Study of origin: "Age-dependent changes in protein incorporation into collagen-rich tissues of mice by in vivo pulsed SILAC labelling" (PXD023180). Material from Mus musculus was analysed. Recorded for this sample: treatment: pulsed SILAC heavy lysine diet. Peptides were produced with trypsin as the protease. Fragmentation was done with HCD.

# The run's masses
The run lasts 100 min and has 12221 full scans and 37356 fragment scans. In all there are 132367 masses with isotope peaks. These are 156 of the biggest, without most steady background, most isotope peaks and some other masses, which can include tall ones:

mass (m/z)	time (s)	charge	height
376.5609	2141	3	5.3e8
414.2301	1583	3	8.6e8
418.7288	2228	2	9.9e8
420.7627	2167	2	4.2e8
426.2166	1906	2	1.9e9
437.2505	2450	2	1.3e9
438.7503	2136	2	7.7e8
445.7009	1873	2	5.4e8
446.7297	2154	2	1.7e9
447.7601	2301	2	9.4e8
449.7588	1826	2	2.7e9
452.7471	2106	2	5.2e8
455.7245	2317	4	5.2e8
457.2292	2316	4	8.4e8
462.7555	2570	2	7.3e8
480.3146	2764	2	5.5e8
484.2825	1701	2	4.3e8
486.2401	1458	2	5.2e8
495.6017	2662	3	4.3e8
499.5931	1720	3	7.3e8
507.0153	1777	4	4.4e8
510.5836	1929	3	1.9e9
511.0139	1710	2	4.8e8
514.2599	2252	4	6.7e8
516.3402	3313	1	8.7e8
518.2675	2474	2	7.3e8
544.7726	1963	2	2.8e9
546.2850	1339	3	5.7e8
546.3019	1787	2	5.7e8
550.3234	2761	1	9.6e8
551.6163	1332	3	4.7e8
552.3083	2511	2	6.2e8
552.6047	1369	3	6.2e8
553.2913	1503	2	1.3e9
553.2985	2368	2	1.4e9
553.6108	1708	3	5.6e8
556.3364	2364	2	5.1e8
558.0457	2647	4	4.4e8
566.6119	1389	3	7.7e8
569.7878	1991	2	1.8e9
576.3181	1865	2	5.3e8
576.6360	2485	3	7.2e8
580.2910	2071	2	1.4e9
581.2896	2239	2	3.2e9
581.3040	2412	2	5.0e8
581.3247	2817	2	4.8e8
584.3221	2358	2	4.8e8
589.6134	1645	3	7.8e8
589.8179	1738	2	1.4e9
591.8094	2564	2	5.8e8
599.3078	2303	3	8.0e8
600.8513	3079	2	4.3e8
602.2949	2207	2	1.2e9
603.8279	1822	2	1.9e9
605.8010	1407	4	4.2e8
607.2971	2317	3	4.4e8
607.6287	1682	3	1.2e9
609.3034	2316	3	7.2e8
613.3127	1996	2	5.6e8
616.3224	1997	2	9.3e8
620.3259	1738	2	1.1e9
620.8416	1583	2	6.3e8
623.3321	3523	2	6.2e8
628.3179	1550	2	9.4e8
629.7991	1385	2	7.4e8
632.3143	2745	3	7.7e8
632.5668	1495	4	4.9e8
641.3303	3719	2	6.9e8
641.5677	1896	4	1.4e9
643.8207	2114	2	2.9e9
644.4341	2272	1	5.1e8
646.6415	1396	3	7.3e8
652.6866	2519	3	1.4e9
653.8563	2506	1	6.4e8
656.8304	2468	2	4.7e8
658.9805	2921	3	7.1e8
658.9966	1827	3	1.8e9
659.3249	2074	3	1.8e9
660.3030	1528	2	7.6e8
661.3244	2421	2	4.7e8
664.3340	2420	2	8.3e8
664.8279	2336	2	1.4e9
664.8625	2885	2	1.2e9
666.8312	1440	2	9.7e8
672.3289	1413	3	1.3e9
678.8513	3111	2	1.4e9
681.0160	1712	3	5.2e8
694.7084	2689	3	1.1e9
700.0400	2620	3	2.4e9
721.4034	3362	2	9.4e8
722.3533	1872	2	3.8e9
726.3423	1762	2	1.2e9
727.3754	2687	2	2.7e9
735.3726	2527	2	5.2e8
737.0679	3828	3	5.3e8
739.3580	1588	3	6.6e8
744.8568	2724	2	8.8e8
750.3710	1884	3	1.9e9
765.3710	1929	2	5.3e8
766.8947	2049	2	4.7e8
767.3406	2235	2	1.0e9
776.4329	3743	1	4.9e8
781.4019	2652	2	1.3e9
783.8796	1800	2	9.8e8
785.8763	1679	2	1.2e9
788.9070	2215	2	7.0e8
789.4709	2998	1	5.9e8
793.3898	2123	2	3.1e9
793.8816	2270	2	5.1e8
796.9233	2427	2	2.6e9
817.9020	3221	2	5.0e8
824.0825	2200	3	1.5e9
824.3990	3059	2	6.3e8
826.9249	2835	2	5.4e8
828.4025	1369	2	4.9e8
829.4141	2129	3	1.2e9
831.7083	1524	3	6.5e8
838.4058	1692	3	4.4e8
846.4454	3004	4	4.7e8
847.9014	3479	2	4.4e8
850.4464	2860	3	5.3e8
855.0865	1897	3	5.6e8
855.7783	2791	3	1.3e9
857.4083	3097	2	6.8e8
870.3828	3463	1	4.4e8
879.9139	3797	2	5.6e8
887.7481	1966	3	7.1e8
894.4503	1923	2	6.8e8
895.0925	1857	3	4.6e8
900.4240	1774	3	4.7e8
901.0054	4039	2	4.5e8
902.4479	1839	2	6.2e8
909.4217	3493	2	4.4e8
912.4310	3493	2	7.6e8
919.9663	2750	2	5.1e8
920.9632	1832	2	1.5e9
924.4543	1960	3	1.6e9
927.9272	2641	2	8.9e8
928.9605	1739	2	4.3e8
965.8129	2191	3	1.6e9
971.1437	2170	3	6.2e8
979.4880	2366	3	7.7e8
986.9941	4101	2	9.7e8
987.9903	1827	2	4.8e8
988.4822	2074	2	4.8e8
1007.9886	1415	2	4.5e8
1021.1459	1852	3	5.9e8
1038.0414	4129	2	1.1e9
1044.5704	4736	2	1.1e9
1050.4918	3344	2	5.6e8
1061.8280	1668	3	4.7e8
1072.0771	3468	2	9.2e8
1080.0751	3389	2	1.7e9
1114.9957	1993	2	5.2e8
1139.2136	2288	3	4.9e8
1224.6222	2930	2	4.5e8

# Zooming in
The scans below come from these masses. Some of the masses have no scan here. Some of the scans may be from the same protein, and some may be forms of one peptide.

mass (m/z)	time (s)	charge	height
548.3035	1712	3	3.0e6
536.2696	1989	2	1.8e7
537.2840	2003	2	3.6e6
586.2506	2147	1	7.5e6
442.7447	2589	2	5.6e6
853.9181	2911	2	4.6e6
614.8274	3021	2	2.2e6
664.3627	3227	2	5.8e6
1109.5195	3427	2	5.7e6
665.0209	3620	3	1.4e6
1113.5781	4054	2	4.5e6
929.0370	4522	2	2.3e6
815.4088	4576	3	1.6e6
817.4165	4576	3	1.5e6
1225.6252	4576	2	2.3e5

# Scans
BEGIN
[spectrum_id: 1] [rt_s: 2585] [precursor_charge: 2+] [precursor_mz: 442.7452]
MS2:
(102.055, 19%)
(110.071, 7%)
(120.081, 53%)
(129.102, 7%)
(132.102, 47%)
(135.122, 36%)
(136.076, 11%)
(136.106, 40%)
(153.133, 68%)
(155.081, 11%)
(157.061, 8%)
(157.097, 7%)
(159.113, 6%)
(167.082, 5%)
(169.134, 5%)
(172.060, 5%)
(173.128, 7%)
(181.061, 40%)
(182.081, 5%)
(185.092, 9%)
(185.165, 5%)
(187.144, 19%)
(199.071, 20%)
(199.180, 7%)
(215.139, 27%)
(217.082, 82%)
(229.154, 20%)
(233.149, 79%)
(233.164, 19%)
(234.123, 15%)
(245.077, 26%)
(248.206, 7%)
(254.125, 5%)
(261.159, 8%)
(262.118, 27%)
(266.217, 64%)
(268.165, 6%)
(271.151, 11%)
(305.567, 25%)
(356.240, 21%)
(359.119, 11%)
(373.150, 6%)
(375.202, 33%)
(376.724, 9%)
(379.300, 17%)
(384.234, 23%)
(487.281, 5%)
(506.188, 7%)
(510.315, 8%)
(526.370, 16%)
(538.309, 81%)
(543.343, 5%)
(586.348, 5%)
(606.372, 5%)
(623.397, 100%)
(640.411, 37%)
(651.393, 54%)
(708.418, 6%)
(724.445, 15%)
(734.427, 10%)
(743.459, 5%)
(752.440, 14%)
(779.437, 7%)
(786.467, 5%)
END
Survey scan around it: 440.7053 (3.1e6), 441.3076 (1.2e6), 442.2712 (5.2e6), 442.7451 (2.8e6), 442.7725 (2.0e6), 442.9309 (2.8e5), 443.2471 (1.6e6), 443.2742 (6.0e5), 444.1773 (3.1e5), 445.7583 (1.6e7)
Proposed peptide: DENFILK[Label:13C(6)] (confident)
Explained peaks: 102.055: E immonium, 120.081: F immonium, 135.122: y1-H2O, 136.106: y1-NH3, 153.133: y1, 217.082: a2, 245.077: b2, 248.206: y2-H2O, 266.217: y2, 359.119: b3, 375.202: internal NFI, 379.300: y3, 506.188: b4, 526.370: y4, 640.411: y5

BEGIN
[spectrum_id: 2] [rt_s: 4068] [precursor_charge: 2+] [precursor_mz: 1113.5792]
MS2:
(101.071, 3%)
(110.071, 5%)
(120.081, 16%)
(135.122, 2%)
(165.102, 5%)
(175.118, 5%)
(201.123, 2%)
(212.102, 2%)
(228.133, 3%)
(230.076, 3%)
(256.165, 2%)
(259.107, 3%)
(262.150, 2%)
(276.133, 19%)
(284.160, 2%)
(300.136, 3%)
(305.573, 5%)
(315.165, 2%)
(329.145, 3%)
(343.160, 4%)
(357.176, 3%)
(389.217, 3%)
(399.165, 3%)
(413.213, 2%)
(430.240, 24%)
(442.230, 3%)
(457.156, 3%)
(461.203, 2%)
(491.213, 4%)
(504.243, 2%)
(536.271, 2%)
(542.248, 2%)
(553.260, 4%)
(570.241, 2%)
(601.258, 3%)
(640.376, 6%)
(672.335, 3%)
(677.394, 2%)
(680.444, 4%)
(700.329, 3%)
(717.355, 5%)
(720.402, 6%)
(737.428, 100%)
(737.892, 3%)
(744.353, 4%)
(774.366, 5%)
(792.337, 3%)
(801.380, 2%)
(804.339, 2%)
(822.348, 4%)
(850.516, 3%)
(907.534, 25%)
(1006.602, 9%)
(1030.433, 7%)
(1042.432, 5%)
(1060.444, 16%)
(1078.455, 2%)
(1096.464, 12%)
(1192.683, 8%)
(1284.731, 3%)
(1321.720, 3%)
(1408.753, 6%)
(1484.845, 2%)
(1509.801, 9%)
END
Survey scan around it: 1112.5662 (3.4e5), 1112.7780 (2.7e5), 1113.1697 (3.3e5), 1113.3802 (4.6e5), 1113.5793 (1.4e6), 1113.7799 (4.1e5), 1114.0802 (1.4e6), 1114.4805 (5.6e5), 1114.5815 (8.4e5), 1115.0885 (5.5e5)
Proposed peptide: FQLDNVTSEWVGLPPLPSAR (confident)
Explained peaks: 101.071: Q immonium, 120.081: F immonium, 175.118: y1, 201.123: internal VT, 230.076: internal DN, 259.107: b2-NH3, 276.133: b2, 315.165: internal NVT, 329.145: internal DNV, 343.160: internal LDN, 357.176: internal QLD, 389.217: b3, 413.213: y4-NH3, 430.240: y4, 442.230: internal LDNV, 504.243: b4, 601.258: b5-NH3, 640.376: y6, 700.329: b6-NH3, 717.355: b6, 720.402: y7-NH3, 737.428: y7, 801.380: b7-NH3, 850.516: y8, 907.534: y9, 1006.602: y10, 1192.683: y11, 1321.720: y12, 1408.753: y13, 1509.801: y14

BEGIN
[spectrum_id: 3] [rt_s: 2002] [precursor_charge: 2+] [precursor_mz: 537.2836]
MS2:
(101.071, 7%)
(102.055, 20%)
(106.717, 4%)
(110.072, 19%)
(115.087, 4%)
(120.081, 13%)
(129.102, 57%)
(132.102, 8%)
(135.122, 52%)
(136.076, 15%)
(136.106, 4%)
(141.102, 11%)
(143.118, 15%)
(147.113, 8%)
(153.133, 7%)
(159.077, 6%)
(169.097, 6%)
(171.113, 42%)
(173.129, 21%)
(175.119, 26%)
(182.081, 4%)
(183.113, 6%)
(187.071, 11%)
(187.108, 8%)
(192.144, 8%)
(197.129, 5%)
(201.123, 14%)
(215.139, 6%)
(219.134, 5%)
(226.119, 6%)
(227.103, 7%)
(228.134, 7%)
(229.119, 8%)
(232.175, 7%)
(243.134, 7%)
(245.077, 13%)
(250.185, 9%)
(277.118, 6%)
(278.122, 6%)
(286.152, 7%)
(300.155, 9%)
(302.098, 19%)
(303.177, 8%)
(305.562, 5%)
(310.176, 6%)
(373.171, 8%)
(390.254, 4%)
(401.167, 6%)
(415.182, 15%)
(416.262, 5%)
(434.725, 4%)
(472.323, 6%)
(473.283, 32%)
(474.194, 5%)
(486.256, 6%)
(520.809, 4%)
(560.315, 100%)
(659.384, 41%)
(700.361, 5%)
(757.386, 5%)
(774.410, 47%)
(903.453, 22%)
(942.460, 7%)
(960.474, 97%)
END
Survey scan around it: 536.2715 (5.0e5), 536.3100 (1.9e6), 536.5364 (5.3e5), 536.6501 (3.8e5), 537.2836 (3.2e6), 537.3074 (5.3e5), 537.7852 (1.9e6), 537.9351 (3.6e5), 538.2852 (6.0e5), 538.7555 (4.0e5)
Proposed peptide: IGEDVSGLQR (confident)
Explained peaks: 101.071: Q immonium, 102.055: E immonium, 143.118: a2, 159.077: internal GE-CO, 169.097: internal VS-H2O, 171.113: b2, 175.119: y1, 187.071: internal GE, 187.108: internal VS, 245.077: internal ED, 286.152: y2-NH3, 300.155: b3, 302.098: internal GED, 303.177: y2, 401.167: internal GEDV, 415.182: b4, 416.262: y3, 473.283: y4, 560.315: y5, 659.384: y6, 757.386: y7-NH3, 774.410: y7, 903.453: y8, 942.460: y9-H2O, 960.474: y9

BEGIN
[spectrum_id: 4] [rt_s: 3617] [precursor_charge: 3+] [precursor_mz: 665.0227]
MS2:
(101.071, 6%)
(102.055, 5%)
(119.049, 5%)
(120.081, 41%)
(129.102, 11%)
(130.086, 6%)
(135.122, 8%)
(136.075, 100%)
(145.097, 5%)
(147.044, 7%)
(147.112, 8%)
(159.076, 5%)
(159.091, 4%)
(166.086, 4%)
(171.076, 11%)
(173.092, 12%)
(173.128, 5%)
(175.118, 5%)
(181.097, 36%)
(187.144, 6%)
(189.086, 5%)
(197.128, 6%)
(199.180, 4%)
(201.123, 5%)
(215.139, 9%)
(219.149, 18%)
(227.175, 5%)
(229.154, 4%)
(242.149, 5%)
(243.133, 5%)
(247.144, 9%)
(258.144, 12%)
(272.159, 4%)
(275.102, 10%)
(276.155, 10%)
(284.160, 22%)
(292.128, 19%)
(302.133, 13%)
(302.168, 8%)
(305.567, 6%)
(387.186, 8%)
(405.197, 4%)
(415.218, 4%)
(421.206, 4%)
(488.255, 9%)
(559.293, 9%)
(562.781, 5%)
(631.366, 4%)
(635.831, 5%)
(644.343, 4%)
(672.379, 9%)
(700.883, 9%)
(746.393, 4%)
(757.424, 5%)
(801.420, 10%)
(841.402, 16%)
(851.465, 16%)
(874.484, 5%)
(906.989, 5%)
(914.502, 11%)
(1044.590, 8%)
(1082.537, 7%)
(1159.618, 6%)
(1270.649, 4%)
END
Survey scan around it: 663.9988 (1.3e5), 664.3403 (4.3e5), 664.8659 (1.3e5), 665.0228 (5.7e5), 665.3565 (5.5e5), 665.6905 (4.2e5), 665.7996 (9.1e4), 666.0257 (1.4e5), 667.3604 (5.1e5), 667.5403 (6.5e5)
Proposed peptide: YQSTLLQDGLKDLLEEK (confident)
Explained peaks: 101.071: Q immonium, 102.055: E immonium, 129.102: y1-H2O, 130.086: y1-NH3, 136.075: Y immonium, 147.112: y1, 258.144: y2-H2O, 275.102: b2-NH3, 276.155: y2, 284.160: internal STL-H2O, 292.128: b2, 302.168: internal STL, 387.186: y3-H2O, 405.197: y3, 631.366: y5, 635.831: y11-NH3++, 644.343: y11++, 700.883: y12++, 746.393: y6, 757.424: y13++, 851.465: y15++, 874.484: y7, 906.989: y16-NH3++, 1044.590: y9, 1159.618: y10, 1270.649: y11-NH3

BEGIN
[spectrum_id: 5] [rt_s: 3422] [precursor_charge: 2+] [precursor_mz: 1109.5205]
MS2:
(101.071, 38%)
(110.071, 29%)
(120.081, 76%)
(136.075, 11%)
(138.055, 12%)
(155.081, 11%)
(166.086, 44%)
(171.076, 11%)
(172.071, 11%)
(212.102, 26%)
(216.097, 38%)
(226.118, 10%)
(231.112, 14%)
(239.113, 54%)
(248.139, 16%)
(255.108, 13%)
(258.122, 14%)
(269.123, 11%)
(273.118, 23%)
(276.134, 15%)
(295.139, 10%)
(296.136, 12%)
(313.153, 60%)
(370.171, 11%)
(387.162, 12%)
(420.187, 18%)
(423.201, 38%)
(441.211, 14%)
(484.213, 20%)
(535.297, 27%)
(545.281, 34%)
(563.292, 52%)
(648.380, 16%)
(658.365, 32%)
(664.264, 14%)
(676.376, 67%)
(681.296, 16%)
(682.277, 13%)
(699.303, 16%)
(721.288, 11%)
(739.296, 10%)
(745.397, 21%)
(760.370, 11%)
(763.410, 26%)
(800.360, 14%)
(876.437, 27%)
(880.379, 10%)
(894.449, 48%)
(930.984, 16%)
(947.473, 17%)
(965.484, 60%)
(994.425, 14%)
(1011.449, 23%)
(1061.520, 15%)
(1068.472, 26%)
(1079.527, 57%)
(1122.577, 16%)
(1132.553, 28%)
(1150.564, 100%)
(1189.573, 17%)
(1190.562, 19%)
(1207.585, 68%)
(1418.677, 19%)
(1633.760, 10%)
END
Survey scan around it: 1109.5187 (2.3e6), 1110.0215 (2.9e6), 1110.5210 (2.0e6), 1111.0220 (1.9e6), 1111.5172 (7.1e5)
Proposed peptide: HTGPGILSMANAGPNTNGSQFF (confident)
Explained peaks: 101.071: Q immonium, 110.071: H immonium, 120.081: F immonium, 155.081: internal GP, 166.086: y1, 172.071: internal NG, 212.102: internal PN, 216.097: internal NT, 226.118: internal AGP, 239.113: b2, 248.139: internal QF-CO, 255.108: internal TNG-H2O, 269.123: internal GPN, 273.118: internal TNG, 276.134: internal QF, 296.136: b3, 313.153: y2, 370.171: internal GPNT, 387.162: internal NTNG, 420.187: internal GSQF, 423.201: y3-H2O, 441.211: y3, 484.213: internal PNTNG, 535.297: a6, 545.281: b6-H2O, 563.292: b6, 648.380: a7, 658.365: b7-H2O, 676.376: b7, 681.296: y6-H2O, 682.277: y6-NH3, 699.303: y6, 745.397: b8-H2O, 760.370: b16++, 763.410: b8, 800.360: y7, 876.437: b9-H2O, 894.449: b9, 947.473: b10-H2O, 965.484: b10, 994.425: y9-NH3, 1011.449: y9, 1061.520: b11-H2O, 1068.472: y10, 1079.527: b11, 1122.577: a12, 1132.553: b12-H2O, 1150.564: b12, 1189.573: b13-H2O, 1190.562: b13-NH3, 1207.585: b13, 1418.677: b15, 1633.760: b17

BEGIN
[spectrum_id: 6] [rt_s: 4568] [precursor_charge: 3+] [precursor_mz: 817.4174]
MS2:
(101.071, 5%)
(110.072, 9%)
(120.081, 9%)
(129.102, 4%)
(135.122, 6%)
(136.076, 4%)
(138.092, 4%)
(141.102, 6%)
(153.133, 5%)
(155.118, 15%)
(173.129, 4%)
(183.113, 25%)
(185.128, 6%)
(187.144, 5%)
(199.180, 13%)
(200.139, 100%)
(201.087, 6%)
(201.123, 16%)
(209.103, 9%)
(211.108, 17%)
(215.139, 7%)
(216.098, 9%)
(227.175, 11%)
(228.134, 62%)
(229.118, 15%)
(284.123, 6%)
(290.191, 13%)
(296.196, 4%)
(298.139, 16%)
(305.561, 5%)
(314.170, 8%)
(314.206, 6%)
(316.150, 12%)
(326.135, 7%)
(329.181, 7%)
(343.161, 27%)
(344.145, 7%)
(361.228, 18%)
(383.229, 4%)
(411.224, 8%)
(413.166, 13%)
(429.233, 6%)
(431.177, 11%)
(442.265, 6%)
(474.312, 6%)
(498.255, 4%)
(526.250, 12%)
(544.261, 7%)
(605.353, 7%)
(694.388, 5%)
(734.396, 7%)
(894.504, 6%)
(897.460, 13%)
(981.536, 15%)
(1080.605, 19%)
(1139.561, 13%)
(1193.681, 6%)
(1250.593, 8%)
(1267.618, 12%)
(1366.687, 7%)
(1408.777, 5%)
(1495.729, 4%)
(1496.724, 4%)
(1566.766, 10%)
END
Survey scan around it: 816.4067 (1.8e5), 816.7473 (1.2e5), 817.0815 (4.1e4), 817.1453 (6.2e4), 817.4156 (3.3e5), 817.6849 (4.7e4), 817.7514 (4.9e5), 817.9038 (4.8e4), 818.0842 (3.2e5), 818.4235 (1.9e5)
Proposed peptide: NLDLDSIIAEVQNQYEMIAHK[Label:13C(6)] (confident)
Explained peaks: 101.071: Q immonium, 110.072: H immonium, 135.122: y1-H2O, 136.076: Y immonium, 153.133: y1, 173.129: internal SI-CO, 183.113: internal SI-H2O, 185.128: internal IA, 199.180: internal II-CO, 200.139: a2, 201.087: internal AE, 201.123: internal SI, 209.103: internal AH, 211.108: b2-NH3, 227.175: internal II, 228.134: b2, 229.118: internal LD, 290.191: y2, 296.196: internal SII-H2O, 298.139: internal LDS-H2O, 314.170: internal IAE, 314.206: internal SII, 316.150: internal LDS, 326.135: b3-NH3, 343.161: b3, 344.145: internal DLD, 361.228: y3, 429.233: internal LDSI, 431.177: internal DLDS, 474.312: y4, 605.353: y5, 734.396: y6, 897.460: y7, 1139.561: y9, 1250.593: y10-NH3, 1267.618: y10, 1366.687: y11, 1495.729: y12, 1496.724: y12 isotope, 1566.766: y13

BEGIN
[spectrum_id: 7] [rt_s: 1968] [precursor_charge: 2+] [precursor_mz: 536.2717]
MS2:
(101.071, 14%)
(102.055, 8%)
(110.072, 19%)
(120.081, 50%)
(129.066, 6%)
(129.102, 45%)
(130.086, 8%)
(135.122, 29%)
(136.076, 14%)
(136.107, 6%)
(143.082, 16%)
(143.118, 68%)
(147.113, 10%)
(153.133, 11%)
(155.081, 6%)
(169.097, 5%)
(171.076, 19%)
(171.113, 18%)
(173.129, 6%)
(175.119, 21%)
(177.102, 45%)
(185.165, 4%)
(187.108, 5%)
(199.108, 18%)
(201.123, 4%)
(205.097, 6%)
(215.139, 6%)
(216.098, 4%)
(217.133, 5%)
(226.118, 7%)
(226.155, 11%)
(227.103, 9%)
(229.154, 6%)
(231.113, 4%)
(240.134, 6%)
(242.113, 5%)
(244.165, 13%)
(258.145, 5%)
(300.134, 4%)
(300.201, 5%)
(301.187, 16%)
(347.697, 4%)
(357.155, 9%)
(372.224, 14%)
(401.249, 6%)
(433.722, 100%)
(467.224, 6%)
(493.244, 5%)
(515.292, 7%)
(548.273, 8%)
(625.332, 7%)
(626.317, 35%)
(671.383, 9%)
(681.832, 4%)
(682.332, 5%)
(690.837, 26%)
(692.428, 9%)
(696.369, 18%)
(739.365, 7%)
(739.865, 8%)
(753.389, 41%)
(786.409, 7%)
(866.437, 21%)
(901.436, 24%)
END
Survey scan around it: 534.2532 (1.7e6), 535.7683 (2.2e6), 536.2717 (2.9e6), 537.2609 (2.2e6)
Proposed peptide: AVDDGVNTFK[Label:13C(6)] (probable)
Explained peaks: 120.081: F immonium, 135.122: y1-H2O, 136.107: y1-NH3, 143.118: a2, 153.133: y1, 171.113: b2, 258.145: a3, 300.201: y2, 401.249: y3, 515.292: y4, 671.383: y6, 786.409: y7, 901.436: y8

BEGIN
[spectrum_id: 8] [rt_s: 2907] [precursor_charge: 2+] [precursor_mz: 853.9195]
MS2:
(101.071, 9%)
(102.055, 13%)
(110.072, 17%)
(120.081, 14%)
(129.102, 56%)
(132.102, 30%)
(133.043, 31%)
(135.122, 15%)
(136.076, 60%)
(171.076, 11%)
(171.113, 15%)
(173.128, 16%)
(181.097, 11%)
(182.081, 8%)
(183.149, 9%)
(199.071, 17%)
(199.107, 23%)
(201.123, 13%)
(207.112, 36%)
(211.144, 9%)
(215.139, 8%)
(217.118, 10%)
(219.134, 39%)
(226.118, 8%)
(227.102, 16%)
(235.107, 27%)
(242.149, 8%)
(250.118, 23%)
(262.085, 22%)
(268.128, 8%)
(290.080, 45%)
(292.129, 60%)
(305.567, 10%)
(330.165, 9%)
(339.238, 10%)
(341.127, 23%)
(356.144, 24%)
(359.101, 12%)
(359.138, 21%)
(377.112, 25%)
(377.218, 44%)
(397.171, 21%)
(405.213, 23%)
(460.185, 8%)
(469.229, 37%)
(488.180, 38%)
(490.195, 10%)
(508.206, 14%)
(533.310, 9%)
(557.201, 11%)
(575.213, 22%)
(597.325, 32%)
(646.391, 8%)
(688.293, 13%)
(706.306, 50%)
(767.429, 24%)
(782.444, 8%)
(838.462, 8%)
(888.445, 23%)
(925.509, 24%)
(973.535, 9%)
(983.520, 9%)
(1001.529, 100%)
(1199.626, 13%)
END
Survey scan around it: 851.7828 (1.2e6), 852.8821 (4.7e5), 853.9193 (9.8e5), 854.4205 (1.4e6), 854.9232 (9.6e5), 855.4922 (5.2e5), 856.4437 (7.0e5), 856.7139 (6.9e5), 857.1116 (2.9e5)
Proposed peptide: YAGLKPEELPTC[Carbamidomethyl]ESL (confident)
Explained peaks: 102.055: E immonium, 132.102: y1, 133.043: C(cam) immonium, 136.076: Y immonium, 201.123: y2-H2O, 207.112: a2, 219.134: y2, 235.107: b2, 242.149: internal AGL, 292.129: b3, 330.165: y3-H2O, 339.238: internal LKP, 341.127: internal PTC[Carbamidomethyl]-H2O, 356.144: internal PEE, 359.101: internal C[Carbamidomethyl]ES-H2O, 359.138: internal PTC[Carbamidomethyl], 377.112: internal C[Carbamidomethyl]ES, 377.218: a4, 405.213: b4, 469.229: internal PEEL, 488.180: internal PTC[Carbamidomethyl]E, 490.195: y4-H2O, 508.206: y4, 533.310: b5, 575.213: internal PTC[Carbamidomethyl]ES, 688.293: y6-H2O, 706.306: y6, 888.445: b8, 973.535: a9, 983.520: b9-H2O, 1001.529: b9, 1199.626: b11

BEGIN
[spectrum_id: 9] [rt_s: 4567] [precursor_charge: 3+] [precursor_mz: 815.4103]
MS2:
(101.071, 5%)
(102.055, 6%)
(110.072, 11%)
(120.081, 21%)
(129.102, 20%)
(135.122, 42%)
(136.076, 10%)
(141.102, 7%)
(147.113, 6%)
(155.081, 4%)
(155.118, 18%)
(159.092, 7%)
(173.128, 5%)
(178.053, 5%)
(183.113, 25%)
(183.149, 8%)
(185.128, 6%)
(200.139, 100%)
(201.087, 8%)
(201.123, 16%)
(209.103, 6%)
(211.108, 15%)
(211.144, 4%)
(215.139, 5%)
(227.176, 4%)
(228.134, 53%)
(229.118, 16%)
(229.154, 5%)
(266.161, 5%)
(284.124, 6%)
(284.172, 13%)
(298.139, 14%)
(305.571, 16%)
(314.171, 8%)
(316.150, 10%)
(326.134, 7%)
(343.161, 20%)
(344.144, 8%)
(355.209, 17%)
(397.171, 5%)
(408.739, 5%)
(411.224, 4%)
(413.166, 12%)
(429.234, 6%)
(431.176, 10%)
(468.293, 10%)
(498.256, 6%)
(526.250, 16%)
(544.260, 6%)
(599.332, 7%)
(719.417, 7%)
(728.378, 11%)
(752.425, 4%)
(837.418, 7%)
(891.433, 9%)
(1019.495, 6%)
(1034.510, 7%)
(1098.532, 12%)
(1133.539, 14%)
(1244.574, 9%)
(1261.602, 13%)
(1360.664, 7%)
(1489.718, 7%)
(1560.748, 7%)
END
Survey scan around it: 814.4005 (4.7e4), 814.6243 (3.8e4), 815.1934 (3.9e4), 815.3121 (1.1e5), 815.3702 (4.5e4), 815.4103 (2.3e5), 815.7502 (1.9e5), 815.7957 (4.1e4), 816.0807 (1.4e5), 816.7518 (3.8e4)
Relative to scan 6, this peptide measures about 6.02 Da lighter. Recurring here: scan 6's b2 and b3. Shifted by that mass: scan 6's y1 to 147.113, y2 to 284.172, y3 to 355.209, y4 to 468.293, y5 to 599.332.
Proposed peptide: NLDLDSIIAEVQNQYEMIAHK (confident)
Explained peaks: 101.071: Q immonium, 102.055: E immonium, 110.072: H immonium, 129.102: y1-H2O, 136.076: Y immonium, 147.113: y1, 173.128: internal SI-CO, 183.113: internal SI-H2O, 185.128: internal IA, 200.139: a2, 201.087: internal AE, 201.123: internal SI, 209.103: internal AH, 211.108: b2-NH3, 227.176: internal II, 228.134: b2, 229.118: internal LD, 266.161: y2-H2O, 284.172: y2, 298.139: internal LDS-H2O, 314.171: internal IAE, 316.150: internal LDS, 326.134: b3-NH3, 343.161: b3, 344.144: internal DLD, 355.209: y3, 429.234: internal LDSI, 431.176: internal DLDS, 468.293: y4, 599.332: y5, 728.378: y6, 837.418: y14++, 891.433: y7, 1019.495: y8, 1133.539: y9, 1244.574: y10-NH3, 1261.602: y10, 1360.664: y11, 1489.718: y12, 1560.748: y13

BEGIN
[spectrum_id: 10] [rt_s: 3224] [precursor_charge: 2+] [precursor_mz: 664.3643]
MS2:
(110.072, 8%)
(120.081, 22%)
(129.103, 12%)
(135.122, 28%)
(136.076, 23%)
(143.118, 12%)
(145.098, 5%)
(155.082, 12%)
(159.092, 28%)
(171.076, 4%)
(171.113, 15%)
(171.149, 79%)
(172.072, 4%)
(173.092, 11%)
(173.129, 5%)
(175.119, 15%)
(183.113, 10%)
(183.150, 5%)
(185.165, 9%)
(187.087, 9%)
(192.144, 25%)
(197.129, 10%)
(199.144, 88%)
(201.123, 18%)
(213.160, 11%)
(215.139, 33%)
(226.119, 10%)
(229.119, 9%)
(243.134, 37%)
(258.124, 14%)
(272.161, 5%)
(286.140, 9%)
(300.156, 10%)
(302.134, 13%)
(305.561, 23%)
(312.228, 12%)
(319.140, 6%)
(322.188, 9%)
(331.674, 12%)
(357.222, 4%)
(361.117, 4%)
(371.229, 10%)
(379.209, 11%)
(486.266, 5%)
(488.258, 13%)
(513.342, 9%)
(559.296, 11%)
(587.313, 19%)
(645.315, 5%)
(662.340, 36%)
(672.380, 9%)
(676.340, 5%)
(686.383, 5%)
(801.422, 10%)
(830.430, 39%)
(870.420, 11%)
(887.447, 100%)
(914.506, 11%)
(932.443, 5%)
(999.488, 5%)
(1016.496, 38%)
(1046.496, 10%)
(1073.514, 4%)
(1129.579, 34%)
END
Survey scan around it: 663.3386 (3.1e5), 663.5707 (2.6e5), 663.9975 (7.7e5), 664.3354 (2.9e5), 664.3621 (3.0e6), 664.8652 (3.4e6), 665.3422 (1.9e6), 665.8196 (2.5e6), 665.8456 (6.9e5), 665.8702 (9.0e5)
Proposed peptide: VVLEGPAPWGFR (confident)
Explained peaks: 120.081: F immonium, 155.082: internal GP, 159.092: W immonium, 171.149: a2, 175.119: y1, 185.165: internal VL-CO, 199.144: b2, 213.160: internal VL, 215.139: internal LE-CO, 226.119: internal GPA, 243.134: internal LE, 300.156: internal LEG, 312.228: b3, 322.188: y2, 379.209: y3, 645.315: y5-NH3, 662.340: y5, 830.430: y7, 870.420: y8-NH3, 887.447: y8, 1016.496: y9, 1129.579: y10

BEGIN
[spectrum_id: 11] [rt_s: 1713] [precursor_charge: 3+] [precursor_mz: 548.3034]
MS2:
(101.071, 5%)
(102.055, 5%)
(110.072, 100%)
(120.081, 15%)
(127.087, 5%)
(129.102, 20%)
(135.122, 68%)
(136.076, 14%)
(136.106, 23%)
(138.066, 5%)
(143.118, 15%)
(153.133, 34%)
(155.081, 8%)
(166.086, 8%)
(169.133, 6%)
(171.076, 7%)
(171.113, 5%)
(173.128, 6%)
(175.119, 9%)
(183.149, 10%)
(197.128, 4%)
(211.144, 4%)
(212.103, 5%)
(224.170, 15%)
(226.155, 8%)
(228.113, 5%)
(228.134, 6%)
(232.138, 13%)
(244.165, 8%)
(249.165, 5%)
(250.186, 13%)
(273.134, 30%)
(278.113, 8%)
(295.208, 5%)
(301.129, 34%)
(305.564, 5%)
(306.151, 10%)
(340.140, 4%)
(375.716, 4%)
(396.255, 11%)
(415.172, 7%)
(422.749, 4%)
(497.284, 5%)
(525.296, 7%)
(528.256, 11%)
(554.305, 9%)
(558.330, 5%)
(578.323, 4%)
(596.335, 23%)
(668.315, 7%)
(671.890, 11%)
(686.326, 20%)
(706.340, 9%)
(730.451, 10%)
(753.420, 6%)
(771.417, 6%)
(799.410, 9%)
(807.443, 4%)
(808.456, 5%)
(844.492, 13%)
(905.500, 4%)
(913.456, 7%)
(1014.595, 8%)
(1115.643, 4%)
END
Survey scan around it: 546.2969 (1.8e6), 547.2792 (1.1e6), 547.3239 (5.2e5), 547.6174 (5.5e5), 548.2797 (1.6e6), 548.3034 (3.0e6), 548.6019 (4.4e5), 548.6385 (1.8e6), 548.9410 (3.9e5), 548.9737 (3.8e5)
Proposed peptide: HYGGLTGLNK[Label:13C(6)]AETAAK[Label:13C(6)] (confident)
Explained peaks: 102.055: E immonium, 110.072: H immonium, 135.122: y1-H2O, 136.076: Y immonium, 136.106: y1-NH3, 143.118: internal GL-CO, 153.133: y1, 171.113: internal GL, 224.170: y2, 228.134: internal LN, 249.165: internal NK[Label:13C(6)], 273.134: a2, 278.113: internal YGG, 295.208: y3, 301.129: b2, 306.151: b6-H2O++, 340.140: b3-H2O, 396.255: y4, 415.172: b4, 422.749: y8++, 525.296: y5, 528.256: b5, 558.330: y11++, 578.323: y6-H2O, 596.335: y6, 668.315: b7-H2O, 671.890: y14++, 686.326: b7, 730.451: y7, 753.420: y15++, 771.417: a8, 799.410: b8, 844.492: y8, 913.456: b9, 1014.595: y10, 1115.643: y11

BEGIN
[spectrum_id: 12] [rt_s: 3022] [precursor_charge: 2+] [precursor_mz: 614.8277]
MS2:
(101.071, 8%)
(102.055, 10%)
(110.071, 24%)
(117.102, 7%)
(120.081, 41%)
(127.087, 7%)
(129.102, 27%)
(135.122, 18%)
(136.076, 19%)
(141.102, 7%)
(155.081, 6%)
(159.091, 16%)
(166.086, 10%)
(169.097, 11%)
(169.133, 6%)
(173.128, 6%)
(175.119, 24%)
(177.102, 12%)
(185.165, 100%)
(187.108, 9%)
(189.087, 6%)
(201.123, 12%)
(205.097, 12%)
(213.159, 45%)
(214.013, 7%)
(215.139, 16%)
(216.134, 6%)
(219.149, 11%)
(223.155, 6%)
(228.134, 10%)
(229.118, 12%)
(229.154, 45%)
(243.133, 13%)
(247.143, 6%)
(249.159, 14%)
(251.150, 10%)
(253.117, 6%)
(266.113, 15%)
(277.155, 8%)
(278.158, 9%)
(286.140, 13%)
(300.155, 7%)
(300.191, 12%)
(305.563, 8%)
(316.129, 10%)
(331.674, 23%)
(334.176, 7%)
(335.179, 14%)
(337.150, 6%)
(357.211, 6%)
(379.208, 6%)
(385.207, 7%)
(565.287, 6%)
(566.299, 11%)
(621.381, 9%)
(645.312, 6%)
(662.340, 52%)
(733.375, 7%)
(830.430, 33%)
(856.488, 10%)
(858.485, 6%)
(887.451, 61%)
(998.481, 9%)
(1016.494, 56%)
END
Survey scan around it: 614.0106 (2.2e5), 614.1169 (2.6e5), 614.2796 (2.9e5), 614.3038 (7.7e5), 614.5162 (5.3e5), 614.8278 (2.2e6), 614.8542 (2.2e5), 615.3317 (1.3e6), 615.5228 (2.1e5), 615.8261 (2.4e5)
Compared with scan 10, the neutral mass is about 99.07 Da lighter. The peaks in common include that scan's y1, y3, y5, y7, y8 and y9. Moved by the same mass: scan 10's b3 to 213.159 (b2 here).
Proposed peptide: VLEGPAPWGFR (confident)
Explained peaks: 102.055: E immonium, 120.081: F immonium, 127.087: internal GP-CO, 141.102: internal PA-CO, 155.081: internal GP, 159.091: W immonium, 169.097: internal PA, 175.119: y1, 177.102: internal GF-CO, 185.165: a2, 205.097: internal GF, 213.159: b2, 215.139: internal LE-CO, 243.133: internal LE, 300.155: internal LEG, 331.674: y5++, 379.208: y3, 565.287: y4, 645.312: y5-NH3, 662.340: y5, 733.375: y6, 830.430: y7, 887.451: y8, 998.481: y9-H2O, 1016.494: y9

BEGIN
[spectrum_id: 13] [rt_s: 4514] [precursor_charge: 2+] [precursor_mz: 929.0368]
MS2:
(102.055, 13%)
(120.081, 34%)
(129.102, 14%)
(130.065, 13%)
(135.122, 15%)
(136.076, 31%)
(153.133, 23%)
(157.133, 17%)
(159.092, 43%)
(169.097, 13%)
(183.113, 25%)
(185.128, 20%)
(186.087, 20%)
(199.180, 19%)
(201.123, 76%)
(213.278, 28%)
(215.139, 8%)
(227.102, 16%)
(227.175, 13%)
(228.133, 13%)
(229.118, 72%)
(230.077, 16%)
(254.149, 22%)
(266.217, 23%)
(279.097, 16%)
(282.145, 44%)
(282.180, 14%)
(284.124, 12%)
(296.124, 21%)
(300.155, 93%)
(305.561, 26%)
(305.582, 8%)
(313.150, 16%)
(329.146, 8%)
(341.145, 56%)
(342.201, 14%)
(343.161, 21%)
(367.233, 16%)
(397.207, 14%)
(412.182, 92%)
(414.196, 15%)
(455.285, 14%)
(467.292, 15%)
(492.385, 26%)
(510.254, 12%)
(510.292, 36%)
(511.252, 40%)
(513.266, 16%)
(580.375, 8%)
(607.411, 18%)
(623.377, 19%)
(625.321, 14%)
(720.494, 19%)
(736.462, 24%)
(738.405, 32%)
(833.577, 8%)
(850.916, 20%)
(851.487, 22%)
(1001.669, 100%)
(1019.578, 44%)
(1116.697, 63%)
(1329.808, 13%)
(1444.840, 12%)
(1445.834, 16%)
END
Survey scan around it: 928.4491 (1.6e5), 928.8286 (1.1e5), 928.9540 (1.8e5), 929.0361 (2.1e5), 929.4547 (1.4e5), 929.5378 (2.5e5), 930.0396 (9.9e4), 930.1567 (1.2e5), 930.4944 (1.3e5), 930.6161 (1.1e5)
Proposed peptide: EVALDNVDPAILDLIIK[Label:13C(6)] (confident)
Explained peaks: 102.055: a1, 135.122: y1-H2O, 153.133: y1, 201.123: a2, 229.118: b2, 266.217: y2, 282.145: b3-H2O, 282.180: internal PAI, 284.124: internal DPA, 300.155: b3, 329.146: internal DNV, 342.201: internal ILD, 343.161: internal LDN, 397.207: internal DPAI, 414.196: internal ALDN, 455.285: internal ILDL, 492.385: y4, 510.254: b5-H2O, 510.292: internal PAILD, 607.411: y5, 623.377: internal PAILDL, 720.494: y6, 833.577: y7, 1001.669: y9, 1116.697: y10, 1329.808: y12, 1444.840: y13, 1445.834: y13 isotope

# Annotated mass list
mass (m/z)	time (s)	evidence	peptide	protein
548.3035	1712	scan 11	HYGGLTGLNK[Label:13C(6)]AETAAK[Label:13C(6)]	Pgam2 (or a close relative)
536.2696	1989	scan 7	AVDDGVNTFK[Label:13C(6)]	Cct8
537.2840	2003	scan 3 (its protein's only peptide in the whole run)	IGEDVSGLQR	Cotl1 (rests on one peptide)
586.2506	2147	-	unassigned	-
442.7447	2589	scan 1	DENFILK[Label:13C(6)]	Ppia (or a close relative)
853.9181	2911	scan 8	YAGLKPEELPTC[Carbamidomethyl]ESL	Pgam2
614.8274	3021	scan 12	VLEGPAPWGFR	Pdlim7
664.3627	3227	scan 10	VVLEGPAPWGFR	Pdlim7
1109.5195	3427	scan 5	HTGPGILSMANAGPNTNGSQFF	Ppia
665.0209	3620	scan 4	YQSTLLQDGLKDLLEEK	Klhl41
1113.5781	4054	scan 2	FQLDNVTSEWVGLPPLPSAR	Klhl41
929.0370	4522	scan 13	EVALDNVDPAILDLIIK[Label:13C(6)]	Klhl41
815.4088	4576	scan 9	NLDLDSIIAEVQNQYEMIAHK	Krt2 (or a close relative)
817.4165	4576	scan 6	NLDLDSIIAEVQNQYEMIAHK[Label:13C(6)]	Krt2 (or a close relative)
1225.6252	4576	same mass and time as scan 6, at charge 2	NLDLDSIIAEVQNQYEMIAHK[Label:13C(6)]	Krt2 (or a close relative)

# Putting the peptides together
- Scans 1 and 5: 2 peptides of Peptidyl-prolyl cis-trans isomerase A (Ppia, P17742). These scans cover residues 85-113 of its 164 residues. 1 of the peptides could also come from a close relative.
- Scans 2, 4 and 13: 3 peptides of Kelch-like protein 41 (Klhl41, A2AUC9). These scans cover residues 14-30, 73-89 and 369-388 of its 606 residues.
- Scans 8 and 11: 2 peptides of Phosphoglycerate mutase 2 (Pgam2, O70250). These scans cover residues 91-106 and 142-156 of its 253 residues. 1 of the peptides could also come from a close relative.
- Scans 10 and 12: 2 peptides of PDZ and LIM domain protein 7 (Pdlim7, Q3TJD7). These scans cover residues 6-17 of its 457 residues.